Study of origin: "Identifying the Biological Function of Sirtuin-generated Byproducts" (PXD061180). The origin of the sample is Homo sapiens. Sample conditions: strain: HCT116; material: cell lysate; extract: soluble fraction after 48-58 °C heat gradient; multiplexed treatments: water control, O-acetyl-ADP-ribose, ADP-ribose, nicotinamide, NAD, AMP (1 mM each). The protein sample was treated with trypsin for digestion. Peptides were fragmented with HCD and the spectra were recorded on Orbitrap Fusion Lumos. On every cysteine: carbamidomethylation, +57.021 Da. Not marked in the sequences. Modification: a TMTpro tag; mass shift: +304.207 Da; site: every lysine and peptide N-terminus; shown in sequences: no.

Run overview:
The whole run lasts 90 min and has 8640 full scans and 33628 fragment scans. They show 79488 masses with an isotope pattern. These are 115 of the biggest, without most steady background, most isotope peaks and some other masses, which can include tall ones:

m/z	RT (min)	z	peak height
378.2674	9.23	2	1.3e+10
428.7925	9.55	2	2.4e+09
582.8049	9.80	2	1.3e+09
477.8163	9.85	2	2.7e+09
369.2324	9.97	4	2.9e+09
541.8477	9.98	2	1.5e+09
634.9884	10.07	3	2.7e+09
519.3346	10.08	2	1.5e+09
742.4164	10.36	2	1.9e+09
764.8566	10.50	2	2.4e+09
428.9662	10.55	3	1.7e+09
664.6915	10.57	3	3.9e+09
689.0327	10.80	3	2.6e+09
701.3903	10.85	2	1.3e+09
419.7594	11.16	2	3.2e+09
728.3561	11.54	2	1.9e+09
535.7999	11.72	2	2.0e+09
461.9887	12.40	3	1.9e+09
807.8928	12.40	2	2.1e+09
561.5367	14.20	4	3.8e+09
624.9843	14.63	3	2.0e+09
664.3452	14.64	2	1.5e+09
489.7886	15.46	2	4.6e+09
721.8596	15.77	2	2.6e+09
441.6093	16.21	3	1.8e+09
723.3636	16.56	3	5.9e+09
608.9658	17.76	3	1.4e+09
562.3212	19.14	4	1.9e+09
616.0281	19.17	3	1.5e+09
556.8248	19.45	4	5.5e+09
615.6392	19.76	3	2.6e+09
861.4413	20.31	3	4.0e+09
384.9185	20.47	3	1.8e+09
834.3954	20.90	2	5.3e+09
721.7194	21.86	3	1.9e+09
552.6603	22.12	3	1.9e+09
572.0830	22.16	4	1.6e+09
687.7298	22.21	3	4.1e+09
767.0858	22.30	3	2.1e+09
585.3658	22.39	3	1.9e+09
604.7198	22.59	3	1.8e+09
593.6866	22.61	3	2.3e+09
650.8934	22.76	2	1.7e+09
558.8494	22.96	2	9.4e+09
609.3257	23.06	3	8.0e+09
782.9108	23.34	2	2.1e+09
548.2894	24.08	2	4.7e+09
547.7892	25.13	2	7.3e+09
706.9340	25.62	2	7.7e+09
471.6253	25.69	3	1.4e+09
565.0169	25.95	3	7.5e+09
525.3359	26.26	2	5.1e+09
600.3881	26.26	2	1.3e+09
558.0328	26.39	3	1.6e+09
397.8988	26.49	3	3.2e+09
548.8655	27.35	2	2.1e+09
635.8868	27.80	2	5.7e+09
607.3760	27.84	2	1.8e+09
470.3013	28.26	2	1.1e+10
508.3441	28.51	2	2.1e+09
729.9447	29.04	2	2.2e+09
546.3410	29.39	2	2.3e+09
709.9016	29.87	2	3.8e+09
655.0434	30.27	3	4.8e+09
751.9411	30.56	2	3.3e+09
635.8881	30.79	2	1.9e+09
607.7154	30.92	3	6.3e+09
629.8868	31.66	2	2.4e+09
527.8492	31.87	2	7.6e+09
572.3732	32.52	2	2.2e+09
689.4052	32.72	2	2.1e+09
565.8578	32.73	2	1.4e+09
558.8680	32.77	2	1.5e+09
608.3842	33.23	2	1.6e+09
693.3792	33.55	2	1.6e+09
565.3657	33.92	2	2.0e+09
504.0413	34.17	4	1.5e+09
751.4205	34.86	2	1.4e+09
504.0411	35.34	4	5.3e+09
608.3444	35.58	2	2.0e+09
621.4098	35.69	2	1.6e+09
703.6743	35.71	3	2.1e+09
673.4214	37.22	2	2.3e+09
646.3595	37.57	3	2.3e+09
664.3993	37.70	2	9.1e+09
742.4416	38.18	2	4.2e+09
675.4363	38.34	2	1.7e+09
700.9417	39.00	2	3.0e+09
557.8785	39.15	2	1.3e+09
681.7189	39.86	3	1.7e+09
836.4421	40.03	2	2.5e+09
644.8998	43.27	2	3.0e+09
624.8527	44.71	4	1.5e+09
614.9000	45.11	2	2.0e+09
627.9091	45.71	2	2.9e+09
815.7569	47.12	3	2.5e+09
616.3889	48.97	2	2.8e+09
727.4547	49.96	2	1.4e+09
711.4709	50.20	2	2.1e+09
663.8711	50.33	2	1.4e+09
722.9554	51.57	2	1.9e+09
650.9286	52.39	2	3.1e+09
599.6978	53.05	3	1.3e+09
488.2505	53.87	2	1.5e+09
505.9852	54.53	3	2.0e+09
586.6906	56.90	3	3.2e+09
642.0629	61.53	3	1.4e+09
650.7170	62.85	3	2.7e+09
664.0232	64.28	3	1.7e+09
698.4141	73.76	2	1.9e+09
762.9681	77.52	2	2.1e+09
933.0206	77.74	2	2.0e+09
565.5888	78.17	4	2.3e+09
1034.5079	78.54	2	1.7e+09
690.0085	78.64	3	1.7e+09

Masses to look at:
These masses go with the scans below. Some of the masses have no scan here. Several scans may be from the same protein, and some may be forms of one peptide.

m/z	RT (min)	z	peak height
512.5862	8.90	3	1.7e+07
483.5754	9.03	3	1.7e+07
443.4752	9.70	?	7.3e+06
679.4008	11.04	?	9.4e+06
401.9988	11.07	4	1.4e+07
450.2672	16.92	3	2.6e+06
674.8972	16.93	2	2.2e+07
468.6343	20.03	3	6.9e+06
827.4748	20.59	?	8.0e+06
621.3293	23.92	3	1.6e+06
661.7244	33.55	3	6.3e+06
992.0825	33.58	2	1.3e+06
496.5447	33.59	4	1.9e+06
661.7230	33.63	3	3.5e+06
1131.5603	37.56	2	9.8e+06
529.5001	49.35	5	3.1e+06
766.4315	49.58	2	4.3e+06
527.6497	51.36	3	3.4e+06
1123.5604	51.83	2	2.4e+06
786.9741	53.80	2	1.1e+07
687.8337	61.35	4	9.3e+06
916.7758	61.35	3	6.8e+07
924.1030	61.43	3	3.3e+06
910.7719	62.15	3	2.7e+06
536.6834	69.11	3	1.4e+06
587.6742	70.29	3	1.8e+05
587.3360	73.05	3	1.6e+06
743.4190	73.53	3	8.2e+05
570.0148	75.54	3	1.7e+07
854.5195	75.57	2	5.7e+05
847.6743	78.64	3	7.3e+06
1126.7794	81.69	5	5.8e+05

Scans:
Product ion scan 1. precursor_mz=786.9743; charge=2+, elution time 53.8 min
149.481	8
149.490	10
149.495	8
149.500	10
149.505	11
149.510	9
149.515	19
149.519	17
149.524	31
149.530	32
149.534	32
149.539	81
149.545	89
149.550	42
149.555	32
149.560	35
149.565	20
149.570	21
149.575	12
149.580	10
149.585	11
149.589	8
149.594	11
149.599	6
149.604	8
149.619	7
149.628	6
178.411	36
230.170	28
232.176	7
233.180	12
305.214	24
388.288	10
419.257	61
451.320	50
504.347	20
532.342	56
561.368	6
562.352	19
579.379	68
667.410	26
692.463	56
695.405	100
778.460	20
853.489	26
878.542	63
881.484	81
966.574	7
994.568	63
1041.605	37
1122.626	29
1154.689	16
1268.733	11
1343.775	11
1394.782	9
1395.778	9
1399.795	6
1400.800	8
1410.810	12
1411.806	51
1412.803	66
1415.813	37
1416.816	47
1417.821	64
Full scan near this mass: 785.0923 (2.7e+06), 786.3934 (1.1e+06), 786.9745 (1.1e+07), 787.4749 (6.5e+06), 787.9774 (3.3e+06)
Identified fragments: 451.320 is y1 +K; 579.379 is y2 +Q; 692.463 is y3 +I; 878.542 is y4 +W; 1041.605 is y5 +Y; 1154.689 is y6 +L; 419.257 is b1 +N; 532.342 is b2 +L; 695.405 is b3 +Y; 881.484 is b4 +W; 994.568 is b5 +I; 1122.626 is b6 +Q; 561.368 is y2-H2O; 562.352 is y2-NH3; 504.347 is a2; 667.410 is a3; 853.489 is a4; 966.574 is a5; 778.460 is parent-NH3 2+; 305.214 is intact tag
Possible sequences:
  NLYWIQK	99%

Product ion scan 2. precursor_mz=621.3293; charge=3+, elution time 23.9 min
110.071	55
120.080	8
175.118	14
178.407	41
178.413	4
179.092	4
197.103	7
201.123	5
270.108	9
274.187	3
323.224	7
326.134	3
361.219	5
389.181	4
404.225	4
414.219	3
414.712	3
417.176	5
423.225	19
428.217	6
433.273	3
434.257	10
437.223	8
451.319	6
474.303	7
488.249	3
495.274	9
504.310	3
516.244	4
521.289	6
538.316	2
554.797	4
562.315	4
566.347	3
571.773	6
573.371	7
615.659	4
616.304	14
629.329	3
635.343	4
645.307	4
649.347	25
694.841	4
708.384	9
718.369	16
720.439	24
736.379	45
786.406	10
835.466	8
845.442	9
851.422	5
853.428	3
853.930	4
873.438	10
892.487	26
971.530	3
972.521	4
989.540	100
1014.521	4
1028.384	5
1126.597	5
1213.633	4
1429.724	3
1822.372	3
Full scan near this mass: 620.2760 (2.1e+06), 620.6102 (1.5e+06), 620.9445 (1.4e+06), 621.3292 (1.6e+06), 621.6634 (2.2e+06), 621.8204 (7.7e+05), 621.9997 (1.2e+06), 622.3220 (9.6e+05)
Identified fragments: 175.118 is y1 +R; 274.187 is y2 +V; 361.219 is y3 +S; 474.303 is y4 +L; 573.371 is y5 +V; 720.439 is y6 +F; 835.466 is y7 +D; 892.487 is y8 +G; 989.540 is y9 +P; 495.274 is y9 2+; 1126.597 is y10 +H; 1213.633 is y11 +S; 434.257 is b1 +E; 521.289 is b2 +S; 649.347 is b3 +Q; 736.379 is b4 +S; 873.438 is b5 +H; 437.223 is b5 2+; 571.773 is b8 2+ +PGD; 645.307 is b9 2+ +F; 694.841 is b10 2+ +V; 971.530 is y9-H2O; 972.521 is y9-NH3; 554.797 is y10-H2O 2+; 718.369 is b4-H2O; 428.217 is b5-H2O 2+; 708.384 is a4; 845.442 is a5; 615.659 is parent-NH3 3+; 201.123 is internal LS; 270.108 is internal PGD; 417.176 is internal PGDF; 516.244 is internal PGDFV; 629.329 is internal PGDFVL; 110.071 is imm. H; 120.080 is imm. F
Possible sequences:
  ESQSHPGDFVLSVR	99%

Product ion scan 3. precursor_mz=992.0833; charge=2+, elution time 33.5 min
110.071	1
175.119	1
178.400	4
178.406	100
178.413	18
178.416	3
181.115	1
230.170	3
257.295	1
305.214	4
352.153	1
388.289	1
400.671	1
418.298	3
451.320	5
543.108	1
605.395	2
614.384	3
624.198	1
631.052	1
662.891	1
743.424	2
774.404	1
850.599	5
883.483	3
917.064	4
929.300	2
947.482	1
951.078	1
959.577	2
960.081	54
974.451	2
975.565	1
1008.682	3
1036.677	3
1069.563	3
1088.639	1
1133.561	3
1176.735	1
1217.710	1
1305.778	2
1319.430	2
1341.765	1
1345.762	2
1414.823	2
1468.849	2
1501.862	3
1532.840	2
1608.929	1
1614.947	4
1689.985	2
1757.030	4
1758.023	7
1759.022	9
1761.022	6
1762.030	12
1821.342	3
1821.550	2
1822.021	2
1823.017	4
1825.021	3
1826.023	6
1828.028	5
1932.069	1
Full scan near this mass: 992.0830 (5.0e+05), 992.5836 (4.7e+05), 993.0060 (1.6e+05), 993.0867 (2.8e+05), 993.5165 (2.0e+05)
Identified fragments: 451.320 is y1 +K; 614.384 is y2 +Y; 743.424 is y3 +E; 947.482 is y5 +GM[+15.9949]; 1133.561 is y6 +W; 418.298 is b1 +L; 850.599 is b2 +K; 1036.677 is b3 +W; 1532.840 is b7; 883.483 is y5-CH4SO; 1069.563 is y6-CH4SO; 1501.862 is y7-CH4SO; 1176.735 is b5-CH4SO; 1305.778 is b6-CH4SO; 1468.849 is b7-CH4SO; 1008.682 is a3; 960.081 is parent-CH4SO 2+; 305.214 is intact tag
Possible sequences:
  LKWGM[+15.9949]EYK	90%

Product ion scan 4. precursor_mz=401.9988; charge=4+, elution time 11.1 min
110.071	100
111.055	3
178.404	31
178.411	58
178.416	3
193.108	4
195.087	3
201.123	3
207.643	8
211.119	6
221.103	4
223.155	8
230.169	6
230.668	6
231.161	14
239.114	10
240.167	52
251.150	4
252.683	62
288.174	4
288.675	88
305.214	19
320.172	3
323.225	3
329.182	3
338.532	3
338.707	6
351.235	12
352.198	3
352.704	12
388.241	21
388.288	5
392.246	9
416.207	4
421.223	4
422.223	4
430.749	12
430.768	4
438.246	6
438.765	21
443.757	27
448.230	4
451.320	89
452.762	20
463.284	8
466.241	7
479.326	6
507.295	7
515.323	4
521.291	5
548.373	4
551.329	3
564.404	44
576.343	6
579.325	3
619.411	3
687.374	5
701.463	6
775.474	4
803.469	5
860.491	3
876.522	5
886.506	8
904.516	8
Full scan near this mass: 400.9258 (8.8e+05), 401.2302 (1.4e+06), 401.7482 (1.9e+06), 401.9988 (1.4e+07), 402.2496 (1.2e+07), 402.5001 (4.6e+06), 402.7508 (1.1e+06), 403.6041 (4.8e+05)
Identified fragments: 451.320 is y1 +K; 564.404 is y2 +I; 701.463 is y3 +H; 351.235 is y3 2+; 515.323 is y7 2+; 231.161 is b1 2+ +R; 576.343 is b2 +N[+0.9840]; 288.675 is b2 2+; 352.704 is b4 2+ +GA; 803.469 is b5 +V; 904.516 is b6 +T; 452.762 is b6 2+; 521.291 is b7 2+ +H; 687.374 is b4-NH3; 886.506 is b6-H2O; 443.757 is b6-H2O 2+; 775.474 is a5; 876.522 is a6; 201.123 is internal VT; 211.119 is internal TH-CO; 221.103 is internal TH-H2O; 223.155 is internal HI-CO; 239.114 is internal TH; 251.150 is internal HI; 329.182 is internal GAVT; 352.198 is internal THI; 110.071 is imm. H; 305.214 is intact tag
Possible sequences:
  RN[+0.9840]GAVTHIK	99%

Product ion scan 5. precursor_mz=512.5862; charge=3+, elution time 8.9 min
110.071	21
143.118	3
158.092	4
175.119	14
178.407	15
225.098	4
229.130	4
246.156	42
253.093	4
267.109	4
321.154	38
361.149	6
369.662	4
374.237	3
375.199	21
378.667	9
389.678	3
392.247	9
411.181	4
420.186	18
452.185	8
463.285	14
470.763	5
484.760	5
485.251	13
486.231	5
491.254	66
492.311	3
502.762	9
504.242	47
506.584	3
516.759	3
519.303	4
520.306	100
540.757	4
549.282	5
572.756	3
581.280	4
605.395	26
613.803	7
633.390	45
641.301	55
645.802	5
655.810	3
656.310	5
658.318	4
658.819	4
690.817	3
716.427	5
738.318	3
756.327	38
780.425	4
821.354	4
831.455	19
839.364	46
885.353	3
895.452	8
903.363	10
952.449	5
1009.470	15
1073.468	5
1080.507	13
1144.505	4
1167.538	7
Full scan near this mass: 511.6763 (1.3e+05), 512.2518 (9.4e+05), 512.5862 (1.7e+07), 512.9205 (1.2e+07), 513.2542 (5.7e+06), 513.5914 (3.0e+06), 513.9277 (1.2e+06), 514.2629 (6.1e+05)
Identified fragments: 175.119 is y1 +R; 246.156 is y2 +A; 375.199 is y3 +E; 504.242 is y4 +E; 641.301 is y5 +H; 321.154 is y5 2+; 756.327 is y6 +D; 378.667 is y6 2+; 903.363 is y7 +M[+15.9949]; 452.185 is y7 2+; 1073.468 is y9 +GI; 1144.505 is y10 +A; 572.756 is y10 2+; 392.247 is b1 +S; 463.285 is b2 +A; 520.306 is b3 +G; 633.390 is b4 +I; 780.425 is b5 +M[+15.9949]; 895.452 is b6 +D; 516.759 is b7 2+ +H; 581.280 is b8 2+ +E; 645.802 is b9 2+ +E; 158.092 is y1-NH3; 229.130 is y2-NH3; 486.231 is y4-H2O; 738.318 is y6-H2O; 369.662 is y6-H2O 2+; 839.364 is y7-CH4SO; 885.353 is y7-H2O; 420.186 is y7-CH4SO 2+; 952.449 is y8-CH4SO; 1009.470 is y9-CH4SO; 1080.507 is y10-CH4SO; 540.757 is y10-CH4SO 2+; 716.427 is b5-CH4SO; 831.455 is b6-CH4SO; 492.311 is a3; 605.395 is a4; 491.254 is parent-CH4SO 3+; 506.584 is parent-H2O 3+; 225.098 is internal DH-CO; 253.093 is internal DH; 267.109 is internal HE; 110.071 is imm. H
Possible sequences:
  SAGIM[+15.9949]DHEEAR	99%

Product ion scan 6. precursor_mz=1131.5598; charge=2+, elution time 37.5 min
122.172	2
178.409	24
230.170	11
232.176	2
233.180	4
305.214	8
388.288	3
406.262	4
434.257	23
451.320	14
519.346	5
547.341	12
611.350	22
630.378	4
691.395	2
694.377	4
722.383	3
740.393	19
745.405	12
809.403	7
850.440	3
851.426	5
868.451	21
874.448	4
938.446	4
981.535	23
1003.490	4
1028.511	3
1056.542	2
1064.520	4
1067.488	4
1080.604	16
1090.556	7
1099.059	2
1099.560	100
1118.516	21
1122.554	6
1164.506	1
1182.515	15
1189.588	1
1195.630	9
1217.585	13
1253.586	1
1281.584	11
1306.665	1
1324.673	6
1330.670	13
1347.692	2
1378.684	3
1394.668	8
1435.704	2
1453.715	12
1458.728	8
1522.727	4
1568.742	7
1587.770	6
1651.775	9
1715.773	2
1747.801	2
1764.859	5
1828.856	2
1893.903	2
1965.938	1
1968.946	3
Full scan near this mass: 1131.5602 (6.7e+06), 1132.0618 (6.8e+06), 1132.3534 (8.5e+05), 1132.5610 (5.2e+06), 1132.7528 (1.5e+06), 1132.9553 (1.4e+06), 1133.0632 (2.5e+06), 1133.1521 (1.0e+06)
Identified fragments: 451.320 is y1 +K; 611.350 is y2 +C; 740.393 is y3 +E; 868.451 is y4 +Q; 981.535 is y5 +L; 1080.604 is y6 +V; 1195.630 is y7 +D; 1324.673 is y8 +E; 1453.715 is y9 +E; 1568.742 is y10 +D; 1715.773 is y11 +M[+15.9949]; 1828.856 is y12 +L; 434.257 is b1 +E; 547.341 is b2 +L; 694.377 is b3 +M[+15.9949]; 809.403 is b4 +D; 938.446 is b5 +E; 1067.488 is b6 +E; 1182.515 is b7 +D; 1281.584 is b8 +V; 1394.668 is b9 +L; 1522.727 is b10 +Q; 1651.775 is b11 +E; 722.383 is y3-H2O; 850.440 is y4-H2O; 851.426 is y4-NH3; 1306.665 is y8-H2O; 1435.704 is y9-H2O; 1764.859 is y12-CH4SO; 630.378 is b3-CH4SO; 745.405 is b4-CH4SO; 874.448 is b5-CH4SO; 1003.490 is b6-CH4SO; 1118.516 is b7-CH4SO; 1164.506 is b7-H2O; 1217.585 is b8-CH4SO; 1330.670 is b9-CH4SO; 1458.728 is b10-CH4SO; 1587.770 is b11-CH4SO; 1747.801 is b12-CH4SO; 406.262 is a1; 519.346 is a2; 1253.586 is a8; 1099.560 is parent-CH4SO 2+; 1122.554 is parent-H2O 2+; 305.214 is intact tag
Possible sequences:
  ELM[+15.9949]DEEDVLQECK	99%

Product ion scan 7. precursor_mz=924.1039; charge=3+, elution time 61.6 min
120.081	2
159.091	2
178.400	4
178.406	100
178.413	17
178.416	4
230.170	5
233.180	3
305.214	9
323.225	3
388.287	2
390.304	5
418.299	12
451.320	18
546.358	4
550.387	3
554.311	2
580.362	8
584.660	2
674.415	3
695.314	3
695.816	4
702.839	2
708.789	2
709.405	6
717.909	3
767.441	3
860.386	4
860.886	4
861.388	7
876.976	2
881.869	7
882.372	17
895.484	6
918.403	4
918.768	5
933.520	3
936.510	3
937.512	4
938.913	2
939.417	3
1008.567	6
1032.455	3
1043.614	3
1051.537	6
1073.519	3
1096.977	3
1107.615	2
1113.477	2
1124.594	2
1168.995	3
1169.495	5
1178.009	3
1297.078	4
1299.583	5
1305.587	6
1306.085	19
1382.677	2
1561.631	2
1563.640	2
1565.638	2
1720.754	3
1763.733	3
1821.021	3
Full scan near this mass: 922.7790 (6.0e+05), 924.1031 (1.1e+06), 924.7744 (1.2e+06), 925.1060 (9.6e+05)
Identified fragments: 451.320 is y1 +K; 580.362 is y2 +E; 709.405 is y3 +E; 895.484 is y4 +W; 1008.567 is y5 +I; 860.386 is y12 2+; 418.299 is b1 +I; 546.358 is b2 +Q; 674.415 is b3 +Q; 936.510 is b5 +FD; 1051.537 is b6 +D; 390.304 is a1; 120.081 is imm. F; 159.091 is imm. W; 305.214 is intact tag; 860.886 is y12 2+ isotope; 861.388 is y12 2+ 2nd isotope; 937.512 is b5 isotope
Possible sequences:
  IQQFDDGGSDEEDIWEEK, carrying a sodium ion in place of a proton (+21.982 Da) at an undetermined site	90%

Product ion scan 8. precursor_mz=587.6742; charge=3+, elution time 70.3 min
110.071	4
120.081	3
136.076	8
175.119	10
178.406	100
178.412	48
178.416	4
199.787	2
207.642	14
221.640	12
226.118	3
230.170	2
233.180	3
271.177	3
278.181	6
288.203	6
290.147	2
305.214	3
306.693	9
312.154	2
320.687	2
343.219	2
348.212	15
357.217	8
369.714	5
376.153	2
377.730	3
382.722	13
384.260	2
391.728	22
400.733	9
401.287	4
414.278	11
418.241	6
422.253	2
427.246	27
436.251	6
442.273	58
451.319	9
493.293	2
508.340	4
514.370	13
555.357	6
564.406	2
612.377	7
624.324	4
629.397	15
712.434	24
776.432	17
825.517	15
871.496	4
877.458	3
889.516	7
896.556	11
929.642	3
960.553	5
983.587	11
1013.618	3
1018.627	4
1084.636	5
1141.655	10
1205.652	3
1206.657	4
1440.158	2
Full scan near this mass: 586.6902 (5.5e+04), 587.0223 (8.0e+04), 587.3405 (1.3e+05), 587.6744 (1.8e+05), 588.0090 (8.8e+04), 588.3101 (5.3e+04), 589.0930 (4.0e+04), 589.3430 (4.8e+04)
Identified fragments: 175.119 is y1 +R; 288.203 is y2 +L; 401.287 is y3 +L; 514.370 is y4 +L; 629.397 is y5 +D; 776.432 is y6 +M[+15.9949]; 889.516 is y7 +I; 960.553 is y8 +A; 1205.652 is y11 +GTS; 442.273 is b1 +H; 221.640 is b1 2+; 555.357 is b2 +I; 278.181 is b2 2+; 612.377 is b3 +G; 306.693 is b3 2+; 357.217 is b4 2+ +T; 400.733 is b5 2+ +S; 871.496 is b6 +A; 436.251 is b6 2+; 271.177 is y2-NH3; 384.260 is y3-NH3; 712.434 is y6-CH4SO; 825.517 is y7-CH4SO; 896.556 is y8-CH4SO; 983.587 is y9-CH4SO; 1084.636 is y10-CH4SO; 1141.655 is y11-CH4SO; 348.212 is b4-H2O 2+; 391.728 is b5-H2O 2+; 427.246 is b6-H2O 2+; 414.278 is a1; 376.153 is internal IM[+15.9949]D; 110.071 is imm. H; 305.214 is intact tag; 1206.657 is y11 isotope
Possible sequences:
  HIGTSAIM[+15.9949]DLLLR isolated at M+1	80%
  HIGTSALM[+15.9949]DLLLR isolated at M+1	20%
Mass alone cannot separate the I and L versions.

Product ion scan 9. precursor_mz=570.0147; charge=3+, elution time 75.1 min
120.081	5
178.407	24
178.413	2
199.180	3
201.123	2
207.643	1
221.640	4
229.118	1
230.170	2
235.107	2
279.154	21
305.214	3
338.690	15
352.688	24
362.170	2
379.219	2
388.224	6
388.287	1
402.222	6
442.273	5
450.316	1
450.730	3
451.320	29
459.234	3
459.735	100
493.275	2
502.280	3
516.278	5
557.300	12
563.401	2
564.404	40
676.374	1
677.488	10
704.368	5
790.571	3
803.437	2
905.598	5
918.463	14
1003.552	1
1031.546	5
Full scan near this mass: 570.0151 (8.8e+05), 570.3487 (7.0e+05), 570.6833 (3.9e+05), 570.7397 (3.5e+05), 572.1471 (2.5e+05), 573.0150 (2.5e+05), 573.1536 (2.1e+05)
Identified fragments: 451.320 is y1 +K; 564.404 is y2 +I; 677.488 is y3 +I; 790.571 is y4 +L; 905.598 is y5 +D; 442.273 is b1 +H; 221.640 is b1 2+; 557.300 is b2 +D; 279.154 is b2 2+; 704.368 is b3 +F; 352.688 is b3 2+; 803.437 is b4 +V; 402.222 is b4 2+; 918.463 is b5 +D; 459.735 is b5 2+; 1031.546 is b6 +L; 516.278 is b6 2+; 450.730 is b5-H2O 2+; 676.374 is a3; 1003.552 is a6; 201.123 is internal DL-CO; 229.118 is internal DL; 362.170 is internal DFV; 120.081 is imm. F; 305.214 is intact tag
Possible sequences:
  HDFVDLIIK	99%

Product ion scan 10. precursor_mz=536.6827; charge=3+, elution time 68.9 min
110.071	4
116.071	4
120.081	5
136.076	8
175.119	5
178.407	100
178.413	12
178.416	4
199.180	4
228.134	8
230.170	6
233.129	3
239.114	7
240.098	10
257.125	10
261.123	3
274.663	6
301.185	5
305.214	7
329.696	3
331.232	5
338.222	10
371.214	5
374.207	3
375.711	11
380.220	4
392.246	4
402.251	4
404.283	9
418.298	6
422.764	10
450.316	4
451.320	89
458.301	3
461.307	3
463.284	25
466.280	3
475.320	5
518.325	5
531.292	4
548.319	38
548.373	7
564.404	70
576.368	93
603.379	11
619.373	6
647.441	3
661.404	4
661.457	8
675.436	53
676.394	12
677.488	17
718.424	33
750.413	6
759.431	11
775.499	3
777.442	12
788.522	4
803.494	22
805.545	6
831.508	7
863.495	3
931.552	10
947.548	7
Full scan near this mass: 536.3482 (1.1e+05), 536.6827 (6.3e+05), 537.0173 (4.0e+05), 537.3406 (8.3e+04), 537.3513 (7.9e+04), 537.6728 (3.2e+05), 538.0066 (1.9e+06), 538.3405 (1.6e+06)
Identified fragments: 451.320 is y1 +K; 564.404 is y2 +I; 677.488 is y3 +L; 805.545 is y4 +Q; 392.246 is b1 +S; 463.284 is b2 +A; 576.368 is b3 +L; 675.436 is b4 +V; 803.494 is b5 +Q; 931.552 is b6 +Q; 788.522 is y4-NH3; 548.373 is a3; 647.441 is a4; 775.499 is a5; 228.134 is internal VQ; 257.125 is internal QQ; 305.214 is intact tag
Possible sequences:
  SALVQQLIK	99%

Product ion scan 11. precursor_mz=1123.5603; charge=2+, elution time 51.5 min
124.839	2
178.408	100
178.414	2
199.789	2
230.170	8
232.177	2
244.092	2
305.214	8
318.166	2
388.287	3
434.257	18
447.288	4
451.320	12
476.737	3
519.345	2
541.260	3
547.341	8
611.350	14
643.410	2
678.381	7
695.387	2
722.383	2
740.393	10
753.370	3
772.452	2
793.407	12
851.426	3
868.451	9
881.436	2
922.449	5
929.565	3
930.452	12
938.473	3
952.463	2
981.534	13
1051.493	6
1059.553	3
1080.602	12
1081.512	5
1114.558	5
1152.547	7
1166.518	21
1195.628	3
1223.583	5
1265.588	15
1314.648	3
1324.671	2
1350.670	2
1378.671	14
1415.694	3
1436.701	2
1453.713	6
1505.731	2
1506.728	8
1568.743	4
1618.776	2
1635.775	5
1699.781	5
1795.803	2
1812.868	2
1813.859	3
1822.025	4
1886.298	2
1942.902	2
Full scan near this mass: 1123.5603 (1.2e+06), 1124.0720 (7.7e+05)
Relative to scan 6, this peptide measures about 16.00 Da lighter. Shared peaks include that scan's y3, y4, y5, y6, y7, y8, y9 and y10. Shifted by that mass: that scan's b3 to 678.381, b4 to 793.407, b5 to 922.449, b6 to 1051.493, b7 to 1166.518.
Identified fragments: 451.320 is y1 +K; 611.350 is y2 +C; 740.393 is y3 +E; 868.451 is y4 +Q; 981.534 is y5 +L; 1080.602 is y6 +V; 1195.628 is y7 +D; 1324.671 is y8 +E; 1453.713 is y9 +E; 1568.743 is y10 +D; 1699.781 is y11 +M; 1812.868 is y12 +L; 434.257 is b1 +E; 547.341 is b2 +L; 678.381 is b3 +M; 793.407 is b4 +D; 922.449 is b5 +E; 1051.493 is b6 +E; 1166.518 is b7 +D; 1265.588 is b8 +V; 1378.671 is b9 +L; 1506.728 is b10 +Q; 1635.775 is b11 +E; 1795.803 is b12 +C; 722.383 is y3-H2O; 851.426 is y4-NH3; 1436.701 is y9-NH3; 519.345 is a2; 1350.670 is a9; 1114.558 is parent-H2O 2+; 305.214 is intact tag; 1813.859 is y12 isotope
Possible sequences:
  ELMDEEDVLQECK	99%

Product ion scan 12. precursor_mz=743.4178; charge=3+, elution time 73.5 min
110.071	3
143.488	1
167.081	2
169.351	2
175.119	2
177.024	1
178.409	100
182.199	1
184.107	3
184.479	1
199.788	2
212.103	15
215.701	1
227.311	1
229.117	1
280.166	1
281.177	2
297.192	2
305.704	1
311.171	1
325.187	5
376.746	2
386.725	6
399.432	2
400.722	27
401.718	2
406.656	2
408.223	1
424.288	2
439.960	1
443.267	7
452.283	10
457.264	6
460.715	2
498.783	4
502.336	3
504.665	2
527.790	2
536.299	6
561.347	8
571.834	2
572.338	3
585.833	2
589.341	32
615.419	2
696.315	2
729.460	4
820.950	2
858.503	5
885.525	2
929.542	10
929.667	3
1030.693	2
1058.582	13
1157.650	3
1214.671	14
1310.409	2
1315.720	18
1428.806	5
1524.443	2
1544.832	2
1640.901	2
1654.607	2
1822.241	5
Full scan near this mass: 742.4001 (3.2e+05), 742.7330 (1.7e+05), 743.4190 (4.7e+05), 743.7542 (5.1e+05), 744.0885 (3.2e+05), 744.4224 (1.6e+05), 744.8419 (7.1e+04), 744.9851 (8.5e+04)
Identified fragments: 175.119 is y1 +R; 502.336 is y4 +LLT; 615.419 is y5 +L; 729.460 is y6 +N; 858.503 is y7 +E; 929.542 is y8 +A; 1058.582 is y9 +E; 1157.650 is y10 +V; 1214.671 is y11 +G; 1315.720 is y12 +T; 1428.806 is y13 +I; 452.283 is b1 +F; 589.341 is b2 +H; 400.722 is b4 2+ +PN; 457.264 is b5 2+ +I; 536.299 is b7 2+ +TG; 585.833 is b8 2+ +V; 498.783 is b6-H2O 2+; 527.790 is b7-NH3 2+; 424.288 is a1; 561.347 is a2; 184.107 is internal PN-CO; 212.103 is internal PN; 229.117 is internal VE; 325.187 is internal PNI; 110.071 is imm. H
Possible sequences:
  FHPNITGVEAENLLLTR	99%

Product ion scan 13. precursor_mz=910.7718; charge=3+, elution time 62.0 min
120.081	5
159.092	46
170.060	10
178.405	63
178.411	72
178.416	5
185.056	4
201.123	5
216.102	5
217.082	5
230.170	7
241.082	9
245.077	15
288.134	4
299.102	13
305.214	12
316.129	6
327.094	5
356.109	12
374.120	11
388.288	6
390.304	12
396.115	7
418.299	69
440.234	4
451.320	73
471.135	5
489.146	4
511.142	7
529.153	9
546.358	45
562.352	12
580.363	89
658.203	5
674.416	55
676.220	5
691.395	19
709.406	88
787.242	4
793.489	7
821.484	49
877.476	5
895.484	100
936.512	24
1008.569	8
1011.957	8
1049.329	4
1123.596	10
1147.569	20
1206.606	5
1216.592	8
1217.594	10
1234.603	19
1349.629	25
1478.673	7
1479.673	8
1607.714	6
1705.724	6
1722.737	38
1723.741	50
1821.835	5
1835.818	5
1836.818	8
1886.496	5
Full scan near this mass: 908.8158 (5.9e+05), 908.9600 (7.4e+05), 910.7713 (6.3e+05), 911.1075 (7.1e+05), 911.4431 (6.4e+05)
Against scan 7, this peptide measures about 40.00 Da lighter. The peaks in common include that scan's b2, b3, b5, y1, y2, y3, y4 and y5.
Identified fragments: 451.320 is y1 +K; 580.363 is y2 +E; 709.406 is y3 +E; 895.484 is y4 +W; 1008.569 is y5 +I; 1123.596 is y6 +D; 418.299 is b1 +I; 546.358 is b2 +Q; 674.416 is b3 +Q; 821.484 is b4 +F; 936.512 is b5 +D; 1147.569 is b8 +D[-18.0106]GG; 1234.603 is b9 +S; 1349.629 is b10 +D; 1478.673 is b11 +E; 1607.714 is b12 +E; 1722.737 is b13 +D; 1835.818 is b14 +I; 562.352 is y2-H2O; 691.395 is y3-H2O; 877.476 is y4-H2O; 1479.673 is y9-NH3; 1216.592 is b9-H2O; 1705.724 is b13-NH3; 390.304 is a1; 793.489 is a4; 1206.606 is a9; 217.082 is internal DE-CO; 245.077 is internal DE; 288.134 is internal WE-CO; 316.129 is internal WE; 327.094 is internal DD[-18.0106]GG; 356.109 is internal DEE-H2O; 374.120 is internal DEE; 489.146 is internal DEED; 120.081 is imm. F; 159.092 is imm. W; 305.214 is intact tag; 1217.594 is b9-H2O isotope; 1723.741 is b13 isotope; 1836.818 is b14 isotope
Possible sequences:
  IQQFDD[-18.0106]GGSDEEDIWEEK	80%

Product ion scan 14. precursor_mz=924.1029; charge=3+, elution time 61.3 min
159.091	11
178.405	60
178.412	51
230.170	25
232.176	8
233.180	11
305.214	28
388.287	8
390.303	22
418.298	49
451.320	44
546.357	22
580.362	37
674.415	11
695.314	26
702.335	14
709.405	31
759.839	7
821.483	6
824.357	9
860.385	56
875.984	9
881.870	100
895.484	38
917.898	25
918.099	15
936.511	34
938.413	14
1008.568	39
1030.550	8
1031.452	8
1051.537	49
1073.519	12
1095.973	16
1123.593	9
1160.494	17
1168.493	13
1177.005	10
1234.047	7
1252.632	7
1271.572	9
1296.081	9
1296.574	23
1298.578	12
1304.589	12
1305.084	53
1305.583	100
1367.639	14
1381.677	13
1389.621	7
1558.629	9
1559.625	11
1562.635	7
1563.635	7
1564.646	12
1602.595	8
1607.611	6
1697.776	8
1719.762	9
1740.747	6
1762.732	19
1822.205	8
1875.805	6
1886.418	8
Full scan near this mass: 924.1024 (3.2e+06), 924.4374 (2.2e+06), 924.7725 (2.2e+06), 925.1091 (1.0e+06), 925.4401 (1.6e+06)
The same precursor as scan 7 and at about the same time. A modification may sit on another residue here, which would move the fragments between the two sites. The peaks in common include scan 7's b5, b6, y1, y2, y3, y4, y5 and y12 2+.
Identified fragments: 451.320 is y1 +K; 580.362 is y2 +E; 709.405 is y3 +E; 895.484 is y4 +W; 1008.568 is y5 +I; 1123.593 is y6 +D; 702.335 is y8 2+ +EE[+21.9819]; 1719.762 is y12; 860.385 is y12 2+; 917.898 is y13 2+ +D; 1177.005 is y17 2+; 418.298 is b1 +I; 546.357 is b2 +Q; 674.415 is b3 +Q; 821.483 is b4 +F; 936.511 is b5 +D; 1051.537 is b6 +D; 1367.639 is b10; 1762.732 is b13 +EE[+21.9819]D; 1875.805 is b14 +I; 1168.493 is y17-NH3 2+; 390.303 is a1; 918.099 is parent-H2O 3+; 159.091 is imm. W; 305.214 is intact tag
Possible sequences:
  IQQFDDGGSDEEDIWEEK with a sodium ion in place of a proton (+21.982 Da) (unlocalised)	90%

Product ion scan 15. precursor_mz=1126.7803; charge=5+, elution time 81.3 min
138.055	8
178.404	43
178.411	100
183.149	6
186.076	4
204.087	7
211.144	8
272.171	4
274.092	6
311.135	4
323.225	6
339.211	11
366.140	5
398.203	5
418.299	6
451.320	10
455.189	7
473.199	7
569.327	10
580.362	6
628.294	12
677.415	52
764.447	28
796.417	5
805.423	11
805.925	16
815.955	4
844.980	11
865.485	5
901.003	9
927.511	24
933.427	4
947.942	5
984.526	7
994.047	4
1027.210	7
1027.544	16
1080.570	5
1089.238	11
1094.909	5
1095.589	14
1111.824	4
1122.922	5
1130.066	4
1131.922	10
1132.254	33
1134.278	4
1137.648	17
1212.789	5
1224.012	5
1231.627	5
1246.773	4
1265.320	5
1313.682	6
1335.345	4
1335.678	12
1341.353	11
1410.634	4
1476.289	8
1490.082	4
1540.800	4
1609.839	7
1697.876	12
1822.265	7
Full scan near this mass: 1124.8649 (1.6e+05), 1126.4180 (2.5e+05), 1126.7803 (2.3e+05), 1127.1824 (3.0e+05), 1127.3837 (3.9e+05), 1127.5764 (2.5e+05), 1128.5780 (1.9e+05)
Identified fragments: none made
Possible sequences: no reliable match

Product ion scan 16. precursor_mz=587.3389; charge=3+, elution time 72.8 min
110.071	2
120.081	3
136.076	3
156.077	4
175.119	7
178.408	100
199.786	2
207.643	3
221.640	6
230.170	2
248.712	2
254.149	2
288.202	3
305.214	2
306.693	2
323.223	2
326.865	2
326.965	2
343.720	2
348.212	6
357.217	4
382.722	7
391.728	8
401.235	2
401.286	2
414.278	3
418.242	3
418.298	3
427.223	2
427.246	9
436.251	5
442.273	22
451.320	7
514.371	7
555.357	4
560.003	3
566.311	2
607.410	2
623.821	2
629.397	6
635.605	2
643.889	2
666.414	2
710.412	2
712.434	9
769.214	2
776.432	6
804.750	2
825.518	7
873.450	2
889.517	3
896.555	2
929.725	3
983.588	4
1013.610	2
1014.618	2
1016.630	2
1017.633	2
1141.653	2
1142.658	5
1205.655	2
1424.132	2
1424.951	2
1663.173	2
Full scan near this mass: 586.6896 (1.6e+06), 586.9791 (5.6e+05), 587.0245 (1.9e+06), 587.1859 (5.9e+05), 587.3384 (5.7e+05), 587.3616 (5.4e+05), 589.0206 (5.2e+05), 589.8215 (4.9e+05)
Identified fragments: 175.119 is y1 +R; 288.202 is y2 +L; 401.286 is y3 +L; 514.371 is y4 +L; 629.397 is y5 +D; 776.432 is y6 +M[+15.9949]; 889.517 is y7 +I; 1205.655 is y11; 442.273 is b1 +H; 221.640 is b1 2+; 555.357 is b2 +I; 306.693 is b3 2+ +G; 357.217 is b4 2+ +T; 436.251 is b6 2+ +SA; 566.311 is b8 2+ +IM[+15.9949]; 623.821 is b9 2+ +D; 712.434 is y6-CH4SO; 825.518 is y7-CH4SO; 896.555 is y8-CH4SO; 983.588 is y9-CH4SO; 1141.653 is y11-CH4SO; 348.212 is b4-H2O 2+; 391.728 is b5-H2O 2+; 427.246 is b6-H2O 2+; 414.278 is a1; 110.071 is imm. H; 305.214 is intact tag
Possible sequences:
  HIGTSAIM[+15.9949]DLLLR	80%
  HIGTSALM[+15.9949]DLLLR	20%
Mass alone cannot separate the I and L versions.

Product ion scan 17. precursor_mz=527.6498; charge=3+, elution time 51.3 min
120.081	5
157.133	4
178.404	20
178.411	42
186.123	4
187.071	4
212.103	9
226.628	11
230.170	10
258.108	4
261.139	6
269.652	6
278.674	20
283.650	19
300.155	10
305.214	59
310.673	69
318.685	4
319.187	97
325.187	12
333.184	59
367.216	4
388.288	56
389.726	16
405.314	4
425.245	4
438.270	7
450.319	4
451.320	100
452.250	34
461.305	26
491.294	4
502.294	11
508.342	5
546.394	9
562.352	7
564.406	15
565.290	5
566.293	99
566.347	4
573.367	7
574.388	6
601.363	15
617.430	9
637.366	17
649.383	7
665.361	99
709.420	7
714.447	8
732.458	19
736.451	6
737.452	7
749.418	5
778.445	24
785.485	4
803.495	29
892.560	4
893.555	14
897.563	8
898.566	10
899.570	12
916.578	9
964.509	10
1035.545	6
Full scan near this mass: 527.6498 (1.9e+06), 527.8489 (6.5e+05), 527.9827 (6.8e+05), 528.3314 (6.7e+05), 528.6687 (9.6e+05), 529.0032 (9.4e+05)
Identified fragments: none made
Possible sequences: no confident match

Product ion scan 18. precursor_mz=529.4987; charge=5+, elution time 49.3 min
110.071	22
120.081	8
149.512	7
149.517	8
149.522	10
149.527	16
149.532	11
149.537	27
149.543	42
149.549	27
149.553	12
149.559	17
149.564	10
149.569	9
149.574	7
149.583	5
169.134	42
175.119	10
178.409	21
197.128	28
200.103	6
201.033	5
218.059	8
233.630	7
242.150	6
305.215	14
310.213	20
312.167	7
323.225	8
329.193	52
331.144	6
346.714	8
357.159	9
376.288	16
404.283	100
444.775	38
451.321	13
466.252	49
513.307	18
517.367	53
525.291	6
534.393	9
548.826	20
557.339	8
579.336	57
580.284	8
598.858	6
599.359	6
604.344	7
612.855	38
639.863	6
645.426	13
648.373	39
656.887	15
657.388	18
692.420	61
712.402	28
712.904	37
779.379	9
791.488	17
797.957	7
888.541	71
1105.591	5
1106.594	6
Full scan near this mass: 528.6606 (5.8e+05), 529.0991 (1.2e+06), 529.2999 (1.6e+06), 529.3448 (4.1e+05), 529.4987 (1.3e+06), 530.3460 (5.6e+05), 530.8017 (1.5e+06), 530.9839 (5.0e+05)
Identified fragments: 175.119 is y1 +R; 329.193 is y3 +PG; 466.252 is y4 +H; 233.630 is y4 2+; 579.336 is y5 +I; 692.420 is y6 +I; 346.714 is y6 2+; 791.488 is y7 +V; 444.775 is y8 2+ +P; 1105.591 is y10 +GC; 404.283 is b1 +V; 517.367 is b2 +L; 645.426 is b3 +Q; 888.541 is b6 +ATA; 513.307 is b7 2+ +H; 548.826 is b8 2+ +A; 612.855 is b9 2+ +Q; 648.373 is b10 2+ +A; 712.402 is b11 2+ +Q; 312.167 is y3-NH3; 604.344 is b9-NH3 2+; 639.863 is b10-NH3 2+; 376.288 is a1; 169.134 is internal PV-CO; 197.128 is internal PV; 200.103 is internal QA; 218.059 is internal GC; 242.150 is internal LQ; 310.213 is internal PVI; 331.144 is internal LGC; 357.159 is internal CPV; 110.071 is imm. H; 305.215 is intact tag; 712.904 is b11 2+ isotope; 1106.594 is y10 isotope
Possible sequences:
  VLQATAHAQAQLGCPVIIHPGR isolated at M+2	85%
  VLQATAHAQAQ[+0.9840]LGCPVIIHPGR isolated at M+1	15%
The extra dalton could be deamidation or an isotope peak.

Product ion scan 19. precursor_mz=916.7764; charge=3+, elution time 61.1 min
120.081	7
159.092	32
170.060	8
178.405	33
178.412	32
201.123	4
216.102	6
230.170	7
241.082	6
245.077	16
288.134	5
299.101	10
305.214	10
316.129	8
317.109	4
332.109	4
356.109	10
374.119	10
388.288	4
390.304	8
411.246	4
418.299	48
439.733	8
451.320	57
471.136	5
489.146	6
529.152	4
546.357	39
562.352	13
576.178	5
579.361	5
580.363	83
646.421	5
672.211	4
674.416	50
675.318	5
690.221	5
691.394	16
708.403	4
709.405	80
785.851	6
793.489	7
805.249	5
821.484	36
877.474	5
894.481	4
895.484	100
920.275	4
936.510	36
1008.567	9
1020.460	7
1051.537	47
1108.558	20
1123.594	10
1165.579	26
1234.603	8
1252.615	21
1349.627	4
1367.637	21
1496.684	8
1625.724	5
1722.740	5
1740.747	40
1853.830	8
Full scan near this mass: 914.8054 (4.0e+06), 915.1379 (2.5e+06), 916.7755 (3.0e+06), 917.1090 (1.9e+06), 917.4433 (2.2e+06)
Relative to scan 14, the neutral mass is about 21.98 Da lighter. The peaks in common include that scan's b6, b10, y1, y2, y3, y4, y5 and y6. Moved by the same mass: scan 14's b13 to 1740.747, b14 to 1853.830.
Identified fragments: 451.320 is y1 +K; 580.363 is y2 +E; 709.405 is y3 +E; 895.484 is y4 +W; 1008.567 is y5 +I; 1123.594 is y6 +D; 418.299 is b1 +I; 546.357 is b2 +Q; 674.416 is b3 +Q; 821.484 is b4 +F; 936.510 is b5 +D; 1051.537 is b6 +D; 1108.558 is b7 +G; 1165.579 is b8 +G; 1252.615 is b9 +S; 1367.637 is b10 +D; 1496.684 is b11 +E; 1625.724 is b12 +E; 1740.747 is b13 +D; 1853.830 is b14 +I; 562.352 is y2-H2O; 691.394 is y3-H2O; 877.474 is y4-H2O; 439.733 is y4-NH3 2+; 1234.603 is b9-H2O; 1349.627 is b10-H2O; 1722.740 is b13-H2O; 390.304 is a1; 646.421 is a3; 793.489 is a4; 245.077 is internal DE; 288.134 is internal WE-CO; 316.129 is internal WE; 317.109 is internal DGGS; 332.109 is internal SDE; 356.109 is internal DEE-H2O; 374.119 is internal DEE; 489.146 is internal DEED; 120.081 is imm. F; 159.092 is imm. W; 305.214 is intact tag
Possible sequences:
  IQQFDDGGSDEEDIWEEK	99%

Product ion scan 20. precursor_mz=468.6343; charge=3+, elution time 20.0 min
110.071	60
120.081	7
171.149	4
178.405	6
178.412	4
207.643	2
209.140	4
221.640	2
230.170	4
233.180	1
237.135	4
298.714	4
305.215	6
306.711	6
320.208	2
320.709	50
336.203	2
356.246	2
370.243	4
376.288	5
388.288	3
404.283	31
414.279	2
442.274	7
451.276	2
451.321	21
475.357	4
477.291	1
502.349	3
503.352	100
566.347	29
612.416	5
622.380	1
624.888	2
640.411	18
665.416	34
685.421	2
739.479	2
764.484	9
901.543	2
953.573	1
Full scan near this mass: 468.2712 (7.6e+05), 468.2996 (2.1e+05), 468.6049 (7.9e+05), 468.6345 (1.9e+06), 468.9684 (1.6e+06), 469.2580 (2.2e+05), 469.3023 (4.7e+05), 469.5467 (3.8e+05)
Identified fragments: 451.321 is y1 +K; 566.347 is y2 +D; 665.416 is y3 +V; 764.484 is y4 +V; 901.543 is y5 +H; 451.276 is y5 2+; 404.283 is b1 +V; 503.352 is b2 +V; 640.411 is b3 +H; 320.709 is b3 2+; 739.479 is b4 +V; 370.243 is b4 2+; 953.573 is b6 +VD; 477.291 is b6 2+; 442.274 is y5-H2O 2+; 376.288 is a1; 475.357 is a2; 612.416 is a3; 209.140 is internal VH-CO; 237.135 is internal VH; 336.203 is internal VHV; 110.071 is imm. H; 305.215 is intact tag
Possible sequences:
  VVHVVDK	99%

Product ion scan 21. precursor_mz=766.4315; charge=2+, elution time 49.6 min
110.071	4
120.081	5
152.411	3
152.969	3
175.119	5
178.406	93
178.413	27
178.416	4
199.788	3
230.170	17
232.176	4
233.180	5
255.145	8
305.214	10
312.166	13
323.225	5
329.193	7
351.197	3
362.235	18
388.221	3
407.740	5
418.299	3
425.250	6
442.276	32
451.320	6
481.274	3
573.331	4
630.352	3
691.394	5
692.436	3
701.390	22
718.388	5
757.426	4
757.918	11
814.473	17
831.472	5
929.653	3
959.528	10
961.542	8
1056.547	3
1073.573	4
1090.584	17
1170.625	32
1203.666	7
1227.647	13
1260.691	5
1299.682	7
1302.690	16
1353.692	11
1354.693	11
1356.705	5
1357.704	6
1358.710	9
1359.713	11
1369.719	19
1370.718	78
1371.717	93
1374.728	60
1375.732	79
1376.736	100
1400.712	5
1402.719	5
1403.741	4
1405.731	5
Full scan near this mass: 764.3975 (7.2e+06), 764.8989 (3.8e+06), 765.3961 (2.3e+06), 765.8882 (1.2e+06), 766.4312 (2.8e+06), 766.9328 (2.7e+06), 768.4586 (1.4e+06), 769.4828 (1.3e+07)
Identified fragments: 175.119 is y1 +R; 329.193 is y3 +GP; 442.276 is y4 +L; 718.388 is y6 +FE; 831.472 is y7 +I; 959.528 is y9 +GA; 1073.573 is y10 +N; 1170.625 is y11 +P; 362.235 is b1 +G; 573.331 is b3 +PN; 630.352 is b4 +G; 701.390 is b5 +A; 814.473 is b6 +I; 961.542 is b7 +F; 1090.584 is b8 +E; 1203.666 is b9 +L; 1260.691 is b10 +G; 255.145 is y2-NH3; 312.166 is y3-NH3; 425.250 is y4-NH3; 1056.547 is y10-NH3; 757.426 is parent-H2O 2+; 757.918 is parent-NH3 2+; 120.081 is imm. F; 305.214 is intact tag
Possible sequences:
  GPNGAIFELGPR	99%

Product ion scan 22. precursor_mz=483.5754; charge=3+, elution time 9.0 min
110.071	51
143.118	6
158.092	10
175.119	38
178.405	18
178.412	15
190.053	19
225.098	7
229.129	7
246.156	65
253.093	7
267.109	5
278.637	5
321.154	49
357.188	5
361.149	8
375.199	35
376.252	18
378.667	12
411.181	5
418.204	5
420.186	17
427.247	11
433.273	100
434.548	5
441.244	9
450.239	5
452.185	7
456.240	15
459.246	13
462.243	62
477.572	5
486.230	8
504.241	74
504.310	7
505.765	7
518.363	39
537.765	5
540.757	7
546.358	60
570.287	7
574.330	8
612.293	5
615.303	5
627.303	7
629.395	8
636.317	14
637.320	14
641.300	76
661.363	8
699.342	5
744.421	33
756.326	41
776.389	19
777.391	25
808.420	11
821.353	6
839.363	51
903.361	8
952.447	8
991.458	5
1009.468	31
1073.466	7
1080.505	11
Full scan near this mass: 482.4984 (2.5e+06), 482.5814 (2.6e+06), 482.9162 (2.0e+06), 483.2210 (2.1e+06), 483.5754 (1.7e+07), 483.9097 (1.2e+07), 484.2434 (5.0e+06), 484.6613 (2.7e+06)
Against scan 5, this peptide measures about 87.03 Da lighter. Shared peaks include that scan's y4, y5, y5 2+, y6, y6 2+, y7, y7 2+ and y9. Shifted by that mass, divided by the ion's charge: that scan's b2 to 376.252 (b1 here), b3 to 433.273 (b2 here), b4 to 546.358 (b3 here), b6 to 808.420 (b5 here), b8 2+ to 537.765 (b7 2+ here).
Identified fragments: 175.119 is y1 +R; 246.156 is y2 +A; 375.199 is y3 +E; 504.241 is y4 +E; 641.300 is y5 +H; 321.154 is y5 2+; 756.326 is y6 +D; 378.667 is y6 2+; 903.361 is y7 +M[+15.9949]; 452.185 is y7 2+; 1073.466 is y9 +GI; 376.252 is b1 +A; 433.273 is b2 +G; 546.358 is b3 +I; 808.420 is b5 +M[+15.9949]D; 537.765 is b7 2+ +HE; 158.092 is y1-NH3; 229.129 is y2-NH3; 357.188 is y3-H2O; 486.230 is y4-H2O; 839.363 is y7-CH4SO; 420.186 is y7-CH4SO 2+; 952.447 is y8-CH4SO; 1009.468 is y9-CH4SO; 629.395 is b4-CH4SO; 744.421 is b5-CH4SO; 518.363 is a3; 462.243 is parent-CH4SO 3+; 477.572 is parent-H2O 3+; 225.098 is internal DH-CO; 253.093 is internal DH; 267.109 is internal HE; 110.071 is imm. H
Possible sequences:
  AGIM[+15.9949]DHEEAR	99%

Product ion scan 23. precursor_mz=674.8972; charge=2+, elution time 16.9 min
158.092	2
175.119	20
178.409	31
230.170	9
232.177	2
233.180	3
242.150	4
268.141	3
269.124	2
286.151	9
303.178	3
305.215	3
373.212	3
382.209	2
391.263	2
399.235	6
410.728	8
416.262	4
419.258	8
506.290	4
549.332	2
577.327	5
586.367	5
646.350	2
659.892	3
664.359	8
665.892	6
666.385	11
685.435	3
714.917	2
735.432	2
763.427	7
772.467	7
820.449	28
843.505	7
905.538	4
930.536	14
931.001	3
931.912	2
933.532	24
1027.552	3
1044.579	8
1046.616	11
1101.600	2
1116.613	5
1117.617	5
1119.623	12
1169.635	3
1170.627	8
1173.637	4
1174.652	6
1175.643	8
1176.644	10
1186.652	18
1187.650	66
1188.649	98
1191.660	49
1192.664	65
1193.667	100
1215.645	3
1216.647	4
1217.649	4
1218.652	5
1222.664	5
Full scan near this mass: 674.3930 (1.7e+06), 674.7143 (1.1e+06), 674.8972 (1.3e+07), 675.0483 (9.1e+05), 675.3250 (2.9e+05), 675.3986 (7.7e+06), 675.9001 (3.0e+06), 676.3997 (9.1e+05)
Identified fragments: 175.119 is y1 +R; 303.178 is y2 +Q; 416.262 is y3 +I; 586.367 is y5 +GI; 685.435 is y6 +V; 772.467 is y7 +S; 843.505 is y8 +A; 930.536 is y9 +S; 419.258 is b1 +N; 506.290 is b2 +S; 577.327 is b3 +A; 664.359 is b4 +S; 763.427 is b5 +V; 820.449 is b6 +G; 933.532 is b7 +I; 1046.616 is b8 +I; 158.092 is y1-NH3; 286.151 is y2-NH3; 399.235 is y3-NH3; 646.350 is b4-H2O; 391.263 is a1; 549.332 is a3; 735.432 is a5; 905.538 is a7; 665.892 is parent-H2O 2+; 666.385 is parent-NH3 2+; 305.215 is intact tag
Possible sequences:
  NSASVGIIQR	99%

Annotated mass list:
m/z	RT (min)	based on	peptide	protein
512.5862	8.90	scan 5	SAGIM[+15.9949]DHEEAR	RPS15A
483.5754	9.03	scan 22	AGIM[+15.9949]DHEEAR	RPS15A
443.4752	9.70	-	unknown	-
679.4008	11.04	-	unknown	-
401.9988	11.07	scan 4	RN[+0.9840]GAVTHIK	PTPN11
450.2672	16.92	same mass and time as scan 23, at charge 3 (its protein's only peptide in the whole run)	NSASVGIIQR	GPAT3 (rests on one peptide)
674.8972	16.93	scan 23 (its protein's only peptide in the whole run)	NSASVGIIQR	GPAT3 (rests on one peptide)
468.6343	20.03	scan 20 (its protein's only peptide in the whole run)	VVHVVDK	KIF18A (rests on one peptide)
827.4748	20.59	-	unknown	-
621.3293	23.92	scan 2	ESQSHPGDFVLSVR	PTPN11
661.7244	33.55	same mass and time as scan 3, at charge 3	LKWGM[+15.9949]EYK	SNRPF
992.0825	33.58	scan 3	LKWGM[+15.9949]EYK	SNRPF
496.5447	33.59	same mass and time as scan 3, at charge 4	LKWGM[+15.9949]EYK	SNRPF
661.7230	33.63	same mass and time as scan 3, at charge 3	LKWGM[+15.9949]EYK	SNRPF
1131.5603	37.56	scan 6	ELM[+15.9949]DEEDVLQECK	PPP6R3
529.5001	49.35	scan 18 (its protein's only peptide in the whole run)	VLQATAHAQAQLGCPVIIHPGR isolated at M+2	PTER (rests on one peptide)
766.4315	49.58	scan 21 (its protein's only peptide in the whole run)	GPNGAIFELGPR	PPOX (rests on one peptide)
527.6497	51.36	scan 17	unknown	-
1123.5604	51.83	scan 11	ELMDEEDVLQECK	PPP6R3
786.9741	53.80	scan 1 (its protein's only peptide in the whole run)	NLYWIQK	PTER (rests on one peptide)
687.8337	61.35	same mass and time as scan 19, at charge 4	IQQFDDGGSDEEDIWEEK	PPP6R3
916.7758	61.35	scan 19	IQQFDDGGSDEEDIWEEK	PPP6R3
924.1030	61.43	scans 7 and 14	IQQFDDGGSDEEDIWEEK and a sodium ion in place of a proton (+21.982 Da), position not fixed by the fragments	PPP6R3
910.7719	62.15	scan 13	IQQFDD[-18.0106]GGSDEEDIWEEK (uncertain)	PPP6R3, if the peptide is right
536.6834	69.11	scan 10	SALVQQLIK	PPP6R3
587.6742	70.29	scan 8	HIGTSAIM[+15.9949]DLLLR isolated at M+1 (I or L uncertain)	PPP6R3 (or a close relative)
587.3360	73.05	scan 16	HIGTSAIM[+15.9949]DLLLR (I or L uncertain)	PPP6R3 (or a close relative)
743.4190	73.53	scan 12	FHPNITGVEAENLLLTR	PTPN11
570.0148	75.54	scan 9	HDFVDLIIK	PPP6R3
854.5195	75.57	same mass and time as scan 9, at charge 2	HDFVDLIIK	PPP6R3
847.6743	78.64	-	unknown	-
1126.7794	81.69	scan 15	unknown	-

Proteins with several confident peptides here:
- Scans 1 and 18: 2 peptides of N-acetyltaurine hydrolase (PTER, Q96BW5). These scans cover residues 56-62 and 183-204 of its 349 residues.
- Scans 2, 4 and 12: 3 peptides of Tyrosine-protein phosphatase non-receptor type 11 (PTPN11, Q06124). These scans cover residues 7-23, 47-55 and 139-152 of its 593 residues.
- Scans 5 and 22: 2 peptides of Small ribosomal subunit protein uS8 (RPS15A, P62244). These scans cover residues 107-117 of its 130 residues.
- Scans 6, 7, 8, 9, 10, 11, 14, 16 and 19: 5 peptides of Serine/threonine-protein phosphatase 6 regulatory subunit 3 (PPP6R3, Q5H9R7). These scans cover residues 26-38, 147-168, 478-486 and 609-626 of its 873 residues. 1 of the peptides could also come from a close relative. Scan 13 may belong here too.